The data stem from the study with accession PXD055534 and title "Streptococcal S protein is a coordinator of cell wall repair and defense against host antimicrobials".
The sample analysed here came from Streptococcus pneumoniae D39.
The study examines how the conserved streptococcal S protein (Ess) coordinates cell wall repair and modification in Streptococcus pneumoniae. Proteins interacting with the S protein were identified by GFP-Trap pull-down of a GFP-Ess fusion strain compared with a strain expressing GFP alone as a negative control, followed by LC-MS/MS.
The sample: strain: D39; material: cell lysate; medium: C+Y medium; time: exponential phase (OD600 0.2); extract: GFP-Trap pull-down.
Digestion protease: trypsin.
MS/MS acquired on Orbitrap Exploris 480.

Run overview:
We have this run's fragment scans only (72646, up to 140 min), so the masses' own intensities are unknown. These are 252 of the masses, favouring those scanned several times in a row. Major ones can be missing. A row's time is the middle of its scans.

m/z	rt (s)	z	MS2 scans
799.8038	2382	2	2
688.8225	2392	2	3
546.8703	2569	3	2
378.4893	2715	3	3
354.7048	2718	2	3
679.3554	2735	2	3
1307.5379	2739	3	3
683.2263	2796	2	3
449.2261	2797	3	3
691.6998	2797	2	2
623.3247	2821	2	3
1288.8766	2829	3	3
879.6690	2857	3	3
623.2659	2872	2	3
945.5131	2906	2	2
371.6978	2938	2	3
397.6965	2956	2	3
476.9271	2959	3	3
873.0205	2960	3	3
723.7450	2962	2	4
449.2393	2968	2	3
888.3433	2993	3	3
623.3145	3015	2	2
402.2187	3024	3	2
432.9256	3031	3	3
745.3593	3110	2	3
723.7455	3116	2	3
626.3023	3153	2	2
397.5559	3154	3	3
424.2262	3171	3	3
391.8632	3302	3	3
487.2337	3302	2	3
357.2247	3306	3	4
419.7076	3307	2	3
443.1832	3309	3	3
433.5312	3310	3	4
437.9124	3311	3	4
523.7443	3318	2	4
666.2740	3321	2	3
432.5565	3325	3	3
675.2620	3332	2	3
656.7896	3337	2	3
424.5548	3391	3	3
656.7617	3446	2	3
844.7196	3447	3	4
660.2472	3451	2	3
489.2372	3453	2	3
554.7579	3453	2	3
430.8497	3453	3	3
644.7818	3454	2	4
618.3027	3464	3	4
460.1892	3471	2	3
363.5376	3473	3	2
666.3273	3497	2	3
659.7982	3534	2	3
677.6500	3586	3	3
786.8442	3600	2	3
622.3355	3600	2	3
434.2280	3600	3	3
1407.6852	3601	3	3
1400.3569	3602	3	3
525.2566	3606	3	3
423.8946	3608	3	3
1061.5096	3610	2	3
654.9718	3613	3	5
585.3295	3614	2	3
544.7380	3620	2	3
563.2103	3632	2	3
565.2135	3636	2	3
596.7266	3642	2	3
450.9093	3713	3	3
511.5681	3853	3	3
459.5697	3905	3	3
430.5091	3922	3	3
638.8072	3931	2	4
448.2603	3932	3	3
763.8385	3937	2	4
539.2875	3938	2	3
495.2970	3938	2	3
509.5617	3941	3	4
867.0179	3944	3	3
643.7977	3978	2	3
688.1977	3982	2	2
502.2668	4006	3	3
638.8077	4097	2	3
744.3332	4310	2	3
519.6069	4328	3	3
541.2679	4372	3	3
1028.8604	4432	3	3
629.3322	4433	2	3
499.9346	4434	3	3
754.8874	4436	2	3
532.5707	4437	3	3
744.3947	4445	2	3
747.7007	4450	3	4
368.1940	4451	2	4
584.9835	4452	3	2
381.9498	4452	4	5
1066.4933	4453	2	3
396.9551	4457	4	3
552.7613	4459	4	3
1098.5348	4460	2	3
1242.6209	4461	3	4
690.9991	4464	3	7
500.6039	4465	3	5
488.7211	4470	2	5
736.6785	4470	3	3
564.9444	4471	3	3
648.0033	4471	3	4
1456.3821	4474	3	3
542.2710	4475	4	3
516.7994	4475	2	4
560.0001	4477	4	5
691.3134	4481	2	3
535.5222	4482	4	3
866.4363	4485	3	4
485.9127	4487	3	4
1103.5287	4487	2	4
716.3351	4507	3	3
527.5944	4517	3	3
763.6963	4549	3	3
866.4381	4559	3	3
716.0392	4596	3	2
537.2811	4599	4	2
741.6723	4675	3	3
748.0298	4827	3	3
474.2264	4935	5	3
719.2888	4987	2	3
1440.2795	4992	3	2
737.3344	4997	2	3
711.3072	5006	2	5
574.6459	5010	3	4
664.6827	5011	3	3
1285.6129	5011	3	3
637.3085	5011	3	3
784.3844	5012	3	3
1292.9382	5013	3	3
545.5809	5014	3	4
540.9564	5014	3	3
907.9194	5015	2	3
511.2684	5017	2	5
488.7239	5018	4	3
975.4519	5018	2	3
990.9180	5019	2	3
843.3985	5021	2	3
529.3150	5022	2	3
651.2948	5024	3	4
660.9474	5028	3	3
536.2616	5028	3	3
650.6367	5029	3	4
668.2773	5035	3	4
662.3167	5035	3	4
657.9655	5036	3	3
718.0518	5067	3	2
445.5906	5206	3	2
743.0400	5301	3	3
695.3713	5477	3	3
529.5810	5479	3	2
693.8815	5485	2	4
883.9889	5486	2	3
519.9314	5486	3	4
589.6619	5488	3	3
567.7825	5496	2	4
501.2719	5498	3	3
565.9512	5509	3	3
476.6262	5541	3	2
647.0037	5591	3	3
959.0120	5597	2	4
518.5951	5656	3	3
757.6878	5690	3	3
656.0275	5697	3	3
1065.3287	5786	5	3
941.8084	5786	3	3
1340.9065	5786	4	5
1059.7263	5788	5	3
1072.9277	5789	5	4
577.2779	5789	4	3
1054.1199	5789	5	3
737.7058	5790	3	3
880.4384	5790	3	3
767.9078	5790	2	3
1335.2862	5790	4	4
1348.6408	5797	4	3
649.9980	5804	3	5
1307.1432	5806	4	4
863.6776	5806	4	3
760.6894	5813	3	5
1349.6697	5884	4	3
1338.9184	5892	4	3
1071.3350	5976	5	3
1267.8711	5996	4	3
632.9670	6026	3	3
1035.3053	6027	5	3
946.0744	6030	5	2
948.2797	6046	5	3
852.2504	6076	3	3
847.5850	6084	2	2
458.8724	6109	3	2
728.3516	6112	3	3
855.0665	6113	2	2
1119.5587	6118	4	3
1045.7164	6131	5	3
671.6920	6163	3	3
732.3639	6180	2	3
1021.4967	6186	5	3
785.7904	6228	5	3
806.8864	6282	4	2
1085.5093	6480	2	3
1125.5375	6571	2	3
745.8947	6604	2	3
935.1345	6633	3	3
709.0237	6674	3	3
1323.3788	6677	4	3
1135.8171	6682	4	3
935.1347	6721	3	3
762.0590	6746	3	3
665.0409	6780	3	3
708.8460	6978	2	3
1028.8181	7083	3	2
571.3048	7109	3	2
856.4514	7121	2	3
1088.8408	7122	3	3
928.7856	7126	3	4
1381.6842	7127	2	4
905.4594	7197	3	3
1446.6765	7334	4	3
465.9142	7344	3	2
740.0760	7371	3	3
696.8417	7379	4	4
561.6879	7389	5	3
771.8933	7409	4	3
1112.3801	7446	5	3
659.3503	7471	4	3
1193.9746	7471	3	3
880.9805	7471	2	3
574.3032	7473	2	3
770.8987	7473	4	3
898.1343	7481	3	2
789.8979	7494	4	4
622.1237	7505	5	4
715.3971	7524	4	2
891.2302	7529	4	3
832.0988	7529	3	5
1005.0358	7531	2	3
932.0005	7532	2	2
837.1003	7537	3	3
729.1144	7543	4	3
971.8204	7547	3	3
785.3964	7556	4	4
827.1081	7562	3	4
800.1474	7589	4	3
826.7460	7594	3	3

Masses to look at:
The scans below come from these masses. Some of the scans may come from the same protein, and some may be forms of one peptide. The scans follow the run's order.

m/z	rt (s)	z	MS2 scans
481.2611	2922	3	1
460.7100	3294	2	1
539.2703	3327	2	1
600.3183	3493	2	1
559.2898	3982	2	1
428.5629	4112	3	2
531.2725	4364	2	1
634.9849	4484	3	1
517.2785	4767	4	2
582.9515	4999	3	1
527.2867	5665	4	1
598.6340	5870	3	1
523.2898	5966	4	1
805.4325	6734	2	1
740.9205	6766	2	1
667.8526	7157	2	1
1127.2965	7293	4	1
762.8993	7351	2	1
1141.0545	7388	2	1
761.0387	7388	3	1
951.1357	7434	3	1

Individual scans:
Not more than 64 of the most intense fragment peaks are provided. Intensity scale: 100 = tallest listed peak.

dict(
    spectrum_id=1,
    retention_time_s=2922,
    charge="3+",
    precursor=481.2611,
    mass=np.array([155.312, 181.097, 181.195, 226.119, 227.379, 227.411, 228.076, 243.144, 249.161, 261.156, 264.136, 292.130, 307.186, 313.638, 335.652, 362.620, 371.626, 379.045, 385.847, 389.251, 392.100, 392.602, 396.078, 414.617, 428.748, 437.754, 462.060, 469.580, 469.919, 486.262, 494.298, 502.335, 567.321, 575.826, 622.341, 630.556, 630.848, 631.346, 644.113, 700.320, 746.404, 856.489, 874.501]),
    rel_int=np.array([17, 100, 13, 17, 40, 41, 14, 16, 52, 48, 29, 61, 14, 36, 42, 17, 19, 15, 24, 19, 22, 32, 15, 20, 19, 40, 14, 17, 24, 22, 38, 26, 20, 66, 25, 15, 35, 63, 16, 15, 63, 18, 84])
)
Ions assigned: y2 +NK at 261.156, y3 +K at 389.251, y4 +L at 502.335, y6 +DE at 746.404, y7 +K at 874.501, y7^2+ at 437.754, y8^2+ +I at 494.298, y9^2+ +Y at 575.826, b2 +YQ at 292.130, y2-H2O at 243.144, y5-H2O^2+ at 307.186, y7-H2O at 856.489, y7-H2O^2+ at 428.748, y10-H2O^2+ at 630.848, y10-NH3^2+ at 631.346, a2 at 264.136
Peptide candidates: {"YQYIKDELKNK": "near certain"}

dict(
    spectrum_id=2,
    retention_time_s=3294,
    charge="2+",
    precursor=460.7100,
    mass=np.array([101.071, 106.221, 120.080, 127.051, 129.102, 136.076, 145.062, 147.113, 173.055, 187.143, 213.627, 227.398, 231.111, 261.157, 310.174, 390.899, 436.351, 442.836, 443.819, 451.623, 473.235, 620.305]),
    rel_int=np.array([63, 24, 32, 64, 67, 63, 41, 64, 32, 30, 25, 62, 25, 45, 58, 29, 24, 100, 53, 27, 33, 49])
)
Ions assigned: y1 +K at 147.113, y2 +Y at 310.174, y3 +Y at 473.235, y4 +F at 620.305, b2 +GD at 173.055, y1-H2O at 129.102, a2 at 145.062, imm Q at 101.071, imm F at 120.080, imm Y at 136.076
Peptide candidates: {"GDQFYYK": "very likely"}

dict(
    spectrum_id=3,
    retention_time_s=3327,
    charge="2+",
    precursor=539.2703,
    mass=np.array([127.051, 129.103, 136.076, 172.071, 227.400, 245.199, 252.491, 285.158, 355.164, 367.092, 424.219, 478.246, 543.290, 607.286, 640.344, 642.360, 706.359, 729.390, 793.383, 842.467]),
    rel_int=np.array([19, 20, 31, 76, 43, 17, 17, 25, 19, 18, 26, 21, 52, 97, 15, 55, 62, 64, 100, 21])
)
Ions assigned: y4 at 478.246, y5 +E at 607.286, y6 +V at 706.359, y7 +S at 793.383, b2 +GN at 172.071, b3 +L at 285.158, y5-CH4SO at 543.290, y6-CH4SO at 642.360, y7-CH4SO at 729.390, b4-NH3 at 355.164
Peptide candidates: {"GNLSVEVM[+15.9949]GR": "near certain"}

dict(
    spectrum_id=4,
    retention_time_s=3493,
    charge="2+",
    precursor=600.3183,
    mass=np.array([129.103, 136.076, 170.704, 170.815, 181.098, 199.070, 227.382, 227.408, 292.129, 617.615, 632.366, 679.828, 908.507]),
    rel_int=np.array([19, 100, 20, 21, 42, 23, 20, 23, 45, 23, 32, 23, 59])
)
Ions assigned: y5 at 632.366, y7 +YI at 908.507, b2 +YQ at 292.129, y1-H2O at 129.103, imm Y at 136.076
Peptide candidates: {"YQYIKDELK": "very likely"}

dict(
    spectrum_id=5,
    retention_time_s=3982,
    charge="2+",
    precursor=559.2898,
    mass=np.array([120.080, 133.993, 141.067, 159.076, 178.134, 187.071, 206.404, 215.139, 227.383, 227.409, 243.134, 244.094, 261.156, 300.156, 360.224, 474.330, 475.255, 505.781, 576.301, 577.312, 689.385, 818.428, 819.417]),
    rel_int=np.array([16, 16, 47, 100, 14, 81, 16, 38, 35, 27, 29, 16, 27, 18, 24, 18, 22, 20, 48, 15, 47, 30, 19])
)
Ions assigned: y2 +NK at 261.156, y3 +V at 360.224, y4 +D at 475.255, y5 +T at 576.301, y6 +I at 689.385, y7 +E at 818.428, b2 +GE at 187.071, b3 +L at 300.156, a2 at 159.076, internal IT at 215.139, internal EL at 243.134
Peptide candidates: {"GELEITDVNK": "near certain"}

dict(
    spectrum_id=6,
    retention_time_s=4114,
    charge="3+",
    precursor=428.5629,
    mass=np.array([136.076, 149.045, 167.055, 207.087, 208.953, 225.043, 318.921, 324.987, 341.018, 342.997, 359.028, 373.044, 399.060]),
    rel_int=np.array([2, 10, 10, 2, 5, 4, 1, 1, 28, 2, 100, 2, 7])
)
Ions assigned: imm Y at 136.076
Peptide candidates: {"KNEYGQYLLR": "toss-up"}

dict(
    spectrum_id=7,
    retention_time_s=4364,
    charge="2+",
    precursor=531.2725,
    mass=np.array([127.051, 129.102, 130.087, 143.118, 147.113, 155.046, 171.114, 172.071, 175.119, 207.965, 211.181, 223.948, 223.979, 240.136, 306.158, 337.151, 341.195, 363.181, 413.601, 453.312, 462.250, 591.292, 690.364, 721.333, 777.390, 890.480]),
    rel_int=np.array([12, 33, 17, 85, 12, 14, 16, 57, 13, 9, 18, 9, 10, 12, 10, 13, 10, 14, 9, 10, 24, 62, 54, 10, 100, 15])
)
Relative to scan 3, the neutral mass is about 16.00 Da lighter. Shared peaks include that scan's b2. Shifted by that mass: that scan's y4 to 462.250, y5 to 591.292, y6 to 690.364, y7 to 777.390.
Ions assigned: y1 +R at 175.119, y3 +MG at 363.181, y4 +V at 462.250, y5 +E at 591.292, y6 +V at 690.364, y7 +S at 777.390, y8 +L at 890.480, b2 +GN at 172.071, b2-NH3 at 155.046
Peptide candidates: {"GNLSVEVMGR": "near certain"}

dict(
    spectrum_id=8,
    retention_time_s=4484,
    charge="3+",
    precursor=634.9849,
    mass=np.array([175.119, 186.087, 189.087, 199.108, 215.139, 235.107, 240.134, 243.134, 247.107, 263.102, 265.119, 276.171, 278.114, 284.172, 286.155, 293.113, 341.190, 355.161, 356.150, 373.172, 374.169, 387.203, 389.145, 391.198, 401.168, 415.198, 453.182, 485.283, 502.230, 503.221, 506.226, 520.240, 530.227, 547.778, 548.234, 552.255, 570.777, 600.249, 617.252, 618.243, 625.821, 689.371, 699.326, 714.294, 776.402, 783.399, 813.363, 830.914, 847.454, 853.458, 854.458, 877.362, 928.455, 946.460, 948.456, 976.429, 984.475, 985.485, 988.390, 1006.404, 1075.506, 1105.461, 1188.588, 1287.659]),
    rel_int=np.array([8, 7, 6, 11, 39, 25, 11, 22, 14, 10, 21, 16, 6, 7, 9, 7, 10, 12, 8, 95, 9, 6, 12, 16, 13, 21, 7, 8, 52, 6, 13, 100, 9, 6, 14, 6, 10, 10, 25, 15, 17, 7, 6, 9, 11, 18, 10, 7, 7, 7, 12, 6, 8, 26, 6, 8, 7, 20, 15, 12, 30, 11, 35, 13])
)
Ions assigned: y1 +R at 175.119, y6 at 783.399, y7 +Y at 946.460, y8 +E at 1075.506, y9 +L at 1188.588, y10 +V at 1287.659, y14^2+ at 830.914, b2 +LE at 243.134, y7-H2O at 928.455, a2 at 215.139, internal STGQ at 374.169
Peptide candidates: {"LESTGQVLEYSETYKR": "very likely"}

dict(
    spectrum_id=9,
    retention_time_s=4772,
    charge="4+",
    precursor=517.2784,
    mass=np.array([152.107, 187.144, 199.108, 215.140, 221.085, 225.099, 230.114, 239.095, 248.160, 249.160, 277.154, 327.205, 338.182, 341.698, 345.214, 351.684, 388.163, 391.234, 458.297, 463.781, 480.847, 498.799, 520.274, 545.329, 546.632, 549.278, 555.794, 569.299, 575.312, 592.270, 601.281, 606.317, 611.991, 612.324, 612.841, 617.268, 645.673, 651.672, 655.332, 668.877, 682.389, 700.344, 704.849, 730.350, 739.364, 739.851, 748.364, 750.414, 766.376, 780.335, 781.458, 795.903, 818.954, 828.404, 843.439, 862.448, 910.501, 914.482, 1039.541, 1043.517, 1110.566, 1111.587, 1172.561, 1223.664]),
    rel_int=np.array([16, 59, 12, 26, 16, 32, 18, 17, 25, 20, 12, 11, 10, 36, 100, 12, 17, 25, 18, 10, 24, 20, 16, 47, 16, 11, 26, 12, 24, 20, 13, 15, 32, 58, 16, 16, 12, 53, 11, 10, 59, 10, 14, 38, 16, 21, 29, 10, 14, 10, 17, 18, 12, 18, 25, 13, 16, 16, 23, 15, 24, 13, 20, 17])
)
Ions assigned: y2 +TK at 248.160, y3 +P at 345.214, y4 +I at 458.297, y5 +S at 545.329, y6 +H at 682.389, y6^2+ at 341.698, y7 +V at 781.458, y7^2+ at 391.234, y8 +E at 910.501, y9 +E at 1039.541, y9^2+ at 520.274, y10^2+ +A at 555.794, y11 +L at 1223.664, y12^2+ +I at 668.877, y13^2+ +Y at 750.414, y15^2+ +SH at 862.448, y15^3+ at 575.312, y17^3+ +TQ at 651.672, b2 +LT at 215.140, b6 at 730.350, b7 +I at 843.439, y3-H2O at 327.205, b5-H2O at 549.278, b14-H2O^2+ at 795.903, a2 at 187.144, internal PT at 199.108, internal SH at 225.099, internal TQ at 230.114, internal YI-CO at 249.160, internal YI at 277.154, internal HSI at 338.182, internal SHY at 388.163
Peptide candidates: {"LTQSHYILAEEVHSIPTK": "near certain"}

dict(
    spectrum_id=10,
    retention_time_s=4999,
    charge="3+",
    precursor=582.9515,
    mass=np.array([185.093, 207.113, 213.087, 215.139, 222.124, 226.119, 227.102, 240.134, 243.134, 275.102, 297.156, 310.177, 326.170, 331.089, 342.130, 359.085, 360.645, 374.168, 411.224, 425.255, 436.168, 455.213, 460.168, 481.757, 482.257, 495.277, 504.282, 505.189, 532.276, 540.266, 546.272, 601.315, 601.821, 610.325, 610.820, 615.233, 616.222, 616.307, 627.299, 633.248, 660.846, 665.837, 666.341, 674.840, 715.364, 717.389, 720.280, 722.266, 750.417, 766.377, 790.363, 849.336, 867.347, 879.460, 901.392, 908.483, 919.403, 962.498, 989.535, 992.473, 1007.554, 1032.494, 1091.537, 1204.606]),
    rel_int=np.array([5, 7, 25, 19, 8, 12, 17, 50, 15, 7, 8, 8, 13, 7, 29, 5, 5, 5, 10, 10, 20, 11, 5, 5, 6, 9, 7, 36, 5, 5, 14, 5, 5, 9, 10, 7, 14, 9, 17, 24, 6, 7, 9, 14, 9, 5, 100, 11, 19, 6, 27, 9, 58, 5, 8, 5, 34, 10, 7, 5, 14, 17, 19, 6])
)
Relative to scan 8, this peptide measures about 156.10 Da lighter. The peaks in common include scan 8's b2. Shifted by that mass: that scan's y6 to 627.299 (y5 here), y7 to 790.363 (y6 here), y8 to 919.403 (y7 here), y9 to 1032.494 (y8 here).
Ions assigned: y2 +YK at 310.177, y3 +T at 411.224, y4 +E at 540.266, y5 +S at 627.299, y6 +Y at 790.363, y7 +E at 919.403, y8 +L at 1032.494, b2 +LE at 243.134, b7 at 715.364, y7-H2O at 901.392, a2 at 215.139
Peptide candidates: {"LESTGQVLEYSETYK": "near certain"}

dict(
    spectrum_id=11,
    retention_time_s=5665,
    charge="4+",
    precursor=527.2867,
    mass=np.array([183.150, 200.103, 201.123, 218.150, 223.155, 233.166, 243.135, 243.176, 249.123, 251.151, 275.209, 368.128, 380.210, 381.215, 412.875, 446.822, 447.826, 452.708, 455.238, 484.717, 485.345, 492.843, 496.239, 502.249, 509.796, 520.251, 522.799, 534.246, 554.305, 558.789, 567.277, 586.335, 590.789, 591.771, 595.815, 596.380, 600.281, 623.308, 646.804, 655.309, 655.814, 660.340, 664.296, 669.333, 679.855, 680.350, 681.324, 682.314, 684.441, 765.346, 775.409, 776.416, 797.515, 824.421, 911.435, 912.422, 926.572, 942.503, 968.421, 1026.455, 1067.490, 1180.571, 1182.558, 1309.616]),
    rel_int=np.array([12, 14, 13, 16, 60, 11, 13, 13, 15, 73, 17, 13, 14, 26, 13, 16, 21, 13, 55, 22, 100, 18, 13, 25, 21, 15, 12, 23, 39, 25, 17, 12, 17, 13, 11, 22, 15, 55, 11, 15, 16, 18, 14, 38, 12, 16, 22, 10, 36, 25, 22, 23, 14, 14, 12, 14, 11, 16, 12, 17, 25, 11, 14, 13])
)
Ions assigned: y2 +KK at 275.209, y4 +PL at 485.345, y4^2+ at 243.176, y6 +AQ at 684.441, y7 +L at 797.515, y8 +E at 926.572, b3 +M[+15.9949]GY at 368.128, b8 at 968.421, b8^2+ at 484.717, b9 +V at 1067.490, b9^2+ at 534.246, b10 +L at 1180.571, b10^2+ at 590.789, b11 +E at 1309.616, b11^2+ at 655.309, y5-NH3 at 596.380, b11-NH3^2+ at 646.804, b11^2+ iso1 at 655.814
Peptide candidates: {"M[+15.9949]GYISREDVLELAQPLKK": "very likely"}

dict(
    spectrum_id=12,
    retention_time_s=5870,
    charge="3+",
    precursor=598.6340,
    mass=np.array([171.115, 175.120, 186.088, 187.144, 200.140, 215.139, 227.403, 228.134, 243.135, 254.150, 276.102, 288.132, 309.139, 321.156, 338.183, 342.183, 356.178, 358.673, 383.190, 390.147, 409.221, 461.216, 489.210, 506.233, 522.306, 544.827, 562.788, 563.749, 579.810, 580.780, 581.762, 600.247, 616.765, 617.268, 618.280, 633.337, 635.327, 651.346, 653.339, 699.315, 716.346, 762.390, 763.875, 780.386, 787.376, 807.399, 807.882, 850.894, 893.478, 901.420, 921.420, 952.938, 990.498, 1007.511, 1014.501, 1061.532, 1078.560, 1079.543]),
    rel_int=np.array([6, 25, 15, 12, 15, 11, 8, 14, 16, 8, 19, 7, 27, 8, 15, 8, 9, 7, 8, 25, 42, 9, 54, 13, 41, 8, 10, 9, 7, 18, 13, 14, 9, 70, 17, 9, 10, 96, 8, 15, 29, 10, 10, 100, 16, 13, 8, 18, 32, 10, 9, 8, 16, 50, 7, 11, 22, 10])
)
Ions assigned: y1 +R at 175.120, y2 +Y at 338.183, y3 +A at 409.221, y4 +I at 522.306, y5 +E at 651.346, y6 +E at 780.386, y7 +L at 893.478, y8 +N at 1007.511, y9 +A at 1078.560, y11^2+ +QV at 653.339, b2 +M[+15.9949]Q at 276.102, b3 +N at 390.147, b4 +V at 489.210, b5 +Q at 617.268, b6 +V at 716.346, b7 +A at 787.376, b8 +N at 901.420, b9 +L at 1014.501, y2-NH3 at 321.156, y5-H2O at 633.337, y6-H2O at 762.390, y8-NH3 at 990.498, y9-NH3 at 1061.532, b5-NH3 at 600.247, b6-NH3 at 699.315, b10-CH4SO at 1079.543, a4 at 461.216, internal VA at 171.115, internal AN at 186.088, internal VQ-CO at 200.140, internal LE-CO at 215.139, internal VQ at 228.134, internal LE at 243.135
Peptide candidates: {"M[+15.9949]QNVQVANLEEIAYR": "near certain"}

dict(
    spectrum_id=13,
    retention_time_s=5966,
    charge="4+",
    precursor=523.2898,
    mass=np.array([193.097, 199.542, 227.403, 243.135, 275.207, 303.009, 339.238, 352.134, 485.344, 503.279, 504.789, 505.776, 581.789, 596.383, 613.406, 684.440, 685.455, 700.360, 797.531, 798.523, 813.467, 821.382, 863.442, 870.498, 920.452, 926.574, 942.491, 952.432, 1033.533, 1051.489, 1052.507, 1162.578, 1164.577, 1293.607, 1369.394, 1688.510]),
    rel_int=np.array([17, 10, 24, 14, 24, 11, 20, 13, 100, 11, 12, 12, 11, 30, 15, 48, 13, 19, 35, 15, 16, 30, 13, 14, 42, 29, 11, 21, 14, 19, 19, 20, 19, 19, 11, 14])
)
Against scan 11, this peptide measures about 15.99 Da lighter. Shared peaks include scan 11's y2, y4, y6, y7 and y8. Shifted by that mass: that scan's b3 to 352.134, b8 to 952.432, b9 to 1051.489, b10 to 1164.577, b11 to 1293.607.
Ions assigned: y2 +KK at 275.207, y4 +PL at 485.344, y5 +Q at 613.406, y6 +A at 684.440, y7 +L at 797.531, y8 +E at 926.574, y14^2+ at 813.467, b3 +MGY at 352.134, b8 at 952.432, b9 +V at 1051.489, b10 +L at 1164.577, b11 +E at 1293.607, y5-NH3 at 596.383, internal LE at 243.135, internal PLK at 339.238
Peptide candidates: {"MGYISREDVLELAQPLKK": "near certain"}

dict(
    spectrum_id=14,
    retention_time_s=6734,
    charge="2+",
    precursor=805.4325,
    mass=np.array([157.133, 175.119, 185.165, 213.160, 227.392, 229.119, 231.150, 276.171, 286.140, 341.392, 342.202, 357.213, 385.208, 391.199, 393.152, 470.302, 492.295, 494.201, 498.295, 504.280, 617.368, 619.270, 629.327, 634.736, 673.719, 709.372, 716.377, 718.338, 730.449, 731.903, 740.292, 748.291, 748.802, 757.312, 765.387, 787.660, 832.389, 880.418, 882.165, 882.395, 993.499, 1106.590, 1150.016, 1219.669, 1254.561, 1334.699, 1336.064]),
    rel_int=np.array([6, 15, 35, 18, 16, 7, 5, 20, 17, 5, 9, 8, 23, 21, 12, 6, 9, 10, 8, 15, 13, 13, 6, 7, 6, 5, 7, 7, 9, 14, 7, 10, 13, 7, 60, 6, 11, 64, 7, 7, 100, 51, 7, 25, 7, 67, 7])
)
Ions assigned: y1 +R at 175.119, y4 +FGI at 492.295, y7 +GSE at 765.387, y8 +D at 880.418, y9 +L at 993.499, y10 +L at 1106.590, y11 +L at 1219.669, y12 +D at 1334.699, y13^2+ +K at 731.903, b2 +FK at 276.171, b3 +D at 391.199, b4 +L at 504.280, b5 +L at 617.368, b6 +L at 730.449, b13-H2O^2+ at 709.372, internal DL at 229.119, internal LDG at 286.140, internal DLL at 342.202, internal KDL at 357.213, internal KDLL at 470.302
Peptide candidates: {"FKDLLLDGSEFGIR": "near certain"}

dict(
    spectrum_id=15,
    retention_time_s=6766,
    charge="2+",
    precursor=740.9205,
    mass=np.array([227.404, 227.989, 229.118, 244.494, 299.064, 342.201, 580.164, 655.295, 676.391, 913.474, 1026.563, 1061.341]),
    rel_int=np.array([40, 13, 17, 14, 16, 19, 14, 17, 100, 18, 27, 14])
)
Ions assigned: y8 at 913.474, y9 +I at 1026.563, b2 +DI at 229.118, b3 +L at 342.201
Peptide candidates: {"DILIISTPQDLPR": "very likely"}

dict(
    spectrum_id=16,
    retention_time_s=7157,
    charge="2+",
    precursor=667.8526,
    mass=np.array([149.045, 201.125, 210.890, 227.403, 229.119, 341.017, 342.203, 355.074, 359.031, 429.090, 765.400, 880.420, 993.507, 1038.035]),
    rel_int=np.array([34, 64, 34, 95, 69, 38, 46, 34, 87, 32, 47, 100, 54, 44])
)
Compared with scan 14, this peptide measures about 275.16 Da lighter. Shared peaks include that scan's y7, y8 and y9. Shifted by that mass: that scan's b4 to 229.119 (b2 here), b5 to 342.203 (b3 here).
Ions assigned: y7 at 765.400, y8 +D at 880.420, y9 +L at 993.507, b2 +DL at 229.119, b3 +L at 342.203, a2 at 201.125
Peptide candidates: {"DLLLDGSEFGIR": "very likely"}

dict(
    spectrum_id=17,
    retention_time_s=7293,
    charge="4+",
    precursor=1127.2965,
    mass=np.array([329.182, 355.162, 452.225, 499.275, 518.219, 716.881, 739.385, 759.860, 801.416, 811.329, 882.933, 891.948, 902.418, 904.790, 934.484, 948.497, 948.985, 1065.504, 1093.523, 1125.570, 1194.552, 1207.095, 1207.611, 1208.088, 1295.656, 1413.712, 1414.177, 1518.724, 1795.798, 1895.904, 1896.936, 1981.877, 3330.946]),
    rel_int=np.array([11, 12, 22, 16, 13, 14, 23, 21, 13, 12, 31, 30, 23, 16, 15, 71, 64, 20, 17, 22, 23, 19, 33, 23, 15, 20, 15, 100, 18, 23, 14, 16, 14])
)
Ions assigned: y3 +YNR at 452.225, y6 +SSI at 739.385, y8 +YY at 1065.504, y9 +E at 1194.552, y12 +PNL at 1518.724, y12^2+ at 759.860, y14 +NY at 1795.798, b15^2+ at 891.948, b16^2+ +I at 948.497, b19^2+ +PEQ at 1125.570, b20^2+ +Y at 1207.095, b12-H2O at 1413.712, b14-H2O^2+ at 801.416, b15-H2O^2+ at 882.933, internal PEQ at 355.162
Peptide candidates: {"IRESNGVVYIYHTSYIPEQYINANYPNLEYYSSIYNR": "very likely"}

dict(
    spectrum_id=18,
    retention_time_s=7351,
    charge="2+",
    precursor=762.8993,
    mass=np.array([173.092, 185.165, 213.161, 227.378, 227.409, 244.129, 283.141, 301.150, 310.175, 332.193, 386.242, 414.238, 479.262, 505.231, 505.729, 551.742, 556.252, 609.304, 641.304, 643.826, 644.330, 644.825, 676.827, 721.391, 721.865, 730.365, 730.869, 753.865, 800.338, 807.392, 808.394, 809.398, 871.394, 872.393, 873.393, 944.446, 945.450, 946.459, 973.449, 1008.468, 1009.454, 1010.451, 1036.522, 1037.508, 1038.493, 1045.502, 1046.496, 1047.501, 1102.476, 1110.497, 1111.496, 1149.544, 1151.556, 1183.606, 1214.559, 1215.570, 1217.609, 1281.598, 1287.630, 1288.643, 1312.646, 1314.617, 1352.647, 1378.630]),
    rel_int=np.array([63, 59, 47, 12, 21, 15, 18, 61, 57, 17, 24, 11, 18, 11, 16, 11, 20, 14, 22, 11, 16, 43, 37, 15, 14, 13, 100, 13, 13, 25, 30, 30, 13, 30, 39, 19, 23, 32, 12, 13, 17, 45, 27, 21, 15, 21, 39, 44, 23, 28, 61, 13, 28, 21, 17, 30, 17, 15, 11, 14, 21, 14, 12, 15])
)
Ions assigned: y3 +NAK at 332.193, y4 +F at 479.262, y6 +EL at 721.391, y10 at 1183.606, y11 +E at 1312.646, b2 +LV at 213.161, a2 at 185.165
Peptide candidates: {"LVEFSDIELFNAK": "very likely"}

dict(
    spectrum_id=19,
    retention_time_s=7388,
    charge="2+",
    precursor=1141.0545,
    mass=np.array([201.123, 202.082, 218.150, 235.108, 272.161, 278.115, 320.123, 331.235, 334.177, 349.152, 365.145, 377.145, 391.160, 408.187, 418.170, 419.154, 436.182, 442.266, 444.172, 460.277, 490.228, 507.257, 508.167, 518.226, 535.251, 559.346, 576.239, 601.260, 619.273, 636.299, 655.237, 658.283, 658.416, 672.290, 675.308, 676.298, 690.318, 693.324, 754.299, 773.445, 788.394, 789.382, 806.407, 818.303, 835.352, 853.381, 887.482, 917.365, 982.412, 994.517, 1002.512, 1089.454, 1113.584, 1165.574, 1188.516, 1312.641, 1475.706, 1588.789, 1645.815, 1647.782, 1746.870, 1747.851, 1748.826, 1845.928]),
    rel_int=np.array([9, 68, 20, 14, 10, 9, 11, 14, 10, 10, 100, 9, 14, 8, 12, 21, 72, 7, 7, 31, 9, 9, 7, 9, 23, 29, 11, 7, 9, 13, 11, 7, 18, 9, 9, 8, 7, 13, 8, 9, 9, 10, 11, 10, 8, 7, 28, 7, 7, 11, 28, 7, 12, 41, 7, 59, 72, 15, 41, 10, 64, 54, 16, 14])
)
Ions assigned: y2 +AK at 218.150, y3 +I at 331.235, y4 +E at 460.277, y5 +V at 559.346, y6 +V at 658.416, y7 +D at 773.445, y8 +N at 887.482, y9 +D at 1002.512, y10 +Y at 1165.574, y11 +F at 1312.641, y12 +Y at 1475.706, y13 +L at 1588.789, y14 +G at 1645.815, y15 +T at 1746.870, y16 +V at 1845.928, b2 +SN at 202.082, b3 +Y at 365.145, b4 +A at 436.182, b5 +V at 535.251, b6 +T at 636.299, b7 +G at 693.324, b8 +L at 806.407, y2-NH3 at 201.123, y4-H2O at 442.266, b4-H2O at 418.170, b4-NH3 at 419.154, b5-NH3 at 518.226, b6-NH3 at 619.273, b7-H2O at 675.308, b7-NH3 at 676.298, b8-H2O at 788.394, b8-NH3 at 789.382, a4 at 408.187, a5 at 507.257, internal YA at 235.108, internal AVT at 272.161, internal NY at 278.115, internal YAV at 334.177, internal NYA at 349.152, internal DNDV at 444.172, internal YDND at 508.167
Peptide candidates: {"SNYAVTGLYFYDNDVVEIAK": "near certain"}

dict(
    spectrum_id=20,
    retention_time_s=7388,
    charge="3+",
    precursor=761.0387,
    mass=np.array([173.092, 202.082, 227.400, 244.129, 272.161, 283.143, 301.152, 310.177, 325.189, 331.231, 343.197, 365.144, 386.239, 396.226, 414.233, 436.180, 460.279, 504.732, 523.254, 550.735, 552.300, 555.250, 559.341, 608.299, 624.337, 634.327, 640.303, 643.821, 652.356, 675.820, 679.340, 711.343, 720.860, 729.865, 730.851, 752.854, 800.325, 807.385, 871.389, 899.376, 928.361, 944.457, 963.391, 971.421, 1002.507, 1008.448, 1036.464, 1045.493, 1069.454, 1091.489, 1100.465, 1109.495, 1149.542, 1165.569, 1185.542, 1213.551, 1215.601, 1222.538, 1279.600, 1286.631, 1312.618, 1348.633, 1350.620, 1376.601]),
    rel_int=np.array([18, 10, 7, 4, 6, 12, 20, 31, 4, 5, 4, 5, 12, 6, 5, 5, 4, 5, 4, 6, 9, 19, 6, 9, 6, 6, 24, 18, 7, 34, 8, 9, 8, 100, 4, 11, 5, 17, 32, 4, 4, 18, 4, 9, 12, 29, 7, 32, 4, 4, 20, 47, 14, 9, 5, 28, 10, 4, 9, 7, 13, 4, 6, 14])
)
The same neutral mass as scan 19, in a different charge state and at about the same time. The peaks in common include that scan's b3, b4, y3, y4, y5, y9, y10 and y11.
Ions assigned: y3 +IAK at 331.231, y4 +E at 460.279, y5 +V at 559.341, y9 at 1002.507, y10 +Y at 1165.569, y11 +F at 1312.618, b2 +SN at 202.082, b3 +Y at 365.144, b4 +A at 436.180, b11 at 1279.600, b12-H2O at 1376.601
Peptide candidates: {"SNYAVTGLYFYDNDVVEIAK": "very likely"}

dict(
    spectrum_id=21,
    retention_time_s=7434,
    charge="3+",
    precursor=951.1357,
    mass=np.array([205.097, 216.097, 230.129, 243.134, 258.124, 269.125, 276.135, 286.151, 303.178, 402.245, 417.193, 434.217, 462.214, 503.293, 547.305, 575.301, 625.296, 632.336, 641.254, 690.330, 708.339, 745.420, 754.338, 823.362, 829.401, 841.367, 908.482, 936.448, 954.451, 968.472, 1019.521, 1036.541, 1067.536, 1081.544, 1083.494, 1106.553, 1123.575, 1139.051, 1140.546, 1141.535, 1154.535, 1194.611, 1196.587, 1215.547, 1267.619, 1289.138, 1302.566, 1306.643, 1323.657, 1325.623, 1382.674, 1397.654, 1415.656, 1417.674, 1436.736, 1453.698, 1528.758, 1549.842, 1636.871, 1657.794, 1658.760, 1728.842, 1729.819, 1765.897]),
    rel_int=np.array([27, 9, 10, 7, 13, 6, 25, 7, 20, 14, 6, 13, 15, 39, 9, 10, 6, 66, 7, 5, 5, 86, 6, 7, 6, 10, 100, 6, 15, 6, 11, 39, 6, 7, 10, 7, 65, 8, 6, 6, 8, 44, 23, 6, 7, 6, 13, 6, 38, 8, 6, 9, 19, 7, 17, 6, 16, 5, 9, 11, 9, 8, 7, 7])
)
Ions assigned: y2 +QR at 303.178, y3 +V at 402.245, y4 +T at 503.293, y5 +E at 632.336, y6 +I at 745.420, y7 +Y at 908.482, y8 +Q at 1036.541, y9 +S at 1123.575, y10 +A at 1194.611, y11 +E at 1323.657, y12 +L at 1436.736, y13 +L at 1549.842, y14 +S at 1636.871, y15 +E at 1765.897, y19^2+ at 1081.544, y20^2+ +D at 1139.051, b2 +GF at 205.097, b3 +A at 276.135, b4 +W at 462.214, b5 +L at 575.301, b6 +D at 690.330, b11 at 1215.547, b12 +S at 1302.566, b13 +L at 1415.656, b13^2+ at 708.339, b14 +L at 1528.758, b15 +E at 1657.794, b15^2+ at 829.401, b16 +A at 1728.842, y2-NH3 at 286.151, y8-NH3 at 1019.521, y9-NH3 at 1106.553, y11-NH3 at 1306.643, b3-H2O at 258.124, b13-H2O at 1397.654, a4 at 434.217, a5 at 547.305, internal SQ at 216.097, internal LE at 243.134
Peptide candidates: {"GFAWLDTGTHESLLEASQYIETVQR": "near certain"}

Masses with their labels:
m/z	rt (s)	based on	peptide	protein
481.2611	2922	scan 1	YQYIKDELKNK	Transcriptional regulator, GntR family protein (A0A0H2ZMA3)
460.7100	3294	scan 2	GDQFYYK	Transcriptional regulator, GntR family protein (A0A0H2ZMA3)
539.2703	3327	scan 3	GNLSVEVM[+15.9949]GR	cps2L
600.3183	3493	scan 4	YQYIKDELK	Transcriptional regulator, GntR family protein (A0A0H2ZMA3)
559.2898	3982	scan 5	GELEITDVNK	cps2L
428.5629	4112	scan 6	KNEYGQYLLR (uncertain)	cps2L, if the peptide is right
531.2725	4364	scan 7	GNLSVEVMGR	cps2L
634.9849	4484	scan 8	LESTGQVLEYSETYKR	Transcriptional regulator, GntR family protein (A0A0H2ZMA3)
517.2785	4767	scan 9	LTQSHYILAEEVHSIPTK	Cystathionine gamma-synthase (A0A0H2ZMG8)
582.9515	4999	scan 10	LESTGQVLEYSETYK	Transcriptional regulator, GntR family protein (A0A0H2ZMA3)
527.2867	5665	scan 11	M[+15.9949]GYISREDVLELAQPLKK	cps2L
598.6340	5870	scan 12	M[+15.9949]QNVQVANLEEIAYR	cps2L
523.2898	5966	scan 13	MGYISREDVLELAQPLKK	cps2L
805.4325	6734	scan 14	FKDLLLDGSEFGIR	cps2L
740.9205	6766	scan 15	DILIISTPQDLPR	cps2L
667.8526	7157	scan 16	DLLLDGSEFGIR	cps2L
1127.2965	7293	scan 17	IRESNGVVYIYHTSYIPEQYINANYPNLEYYSSIYNR	Transcriptional regulator, GntR family protein (A0A0H2ZMA3)
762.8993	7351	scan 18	LVEFSDIELFNAK	Transcriptional regulator, GntR family protein (A0A0H2ZMA3)
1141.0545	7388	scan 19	SNYAVTGLYFYDNDVVEIAK	cps2L
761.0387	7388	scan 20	SNYAVTGLYFYDNDVVEIAK	cps2L
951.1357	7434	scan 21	GFAWLDTGTHESLLEASQYIETVQR	cps2L

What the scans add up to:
- Scans 1, 2, 4, 8, 10, 17 and 18: 7 peptides of Transcriptional regulator, GntR family protein (SPD_0064, A0A0H2ZMA3). These scans cover residues 15-25, 85-97, 122-128, 132-168 and 217-232 of its 247 residues.
- Scans 3, 5, 7, 11, 12, 13, 14, 15, 16, 19, 20 and 21: 9 peptides of Glucose-1-phosphate thymidylyltransferase (cps2L, Q9ZIH6). These scans cover residues 48-74, 166-185, 193-202 and 208-275 of its 289 residues. Scan 6 may belong here too.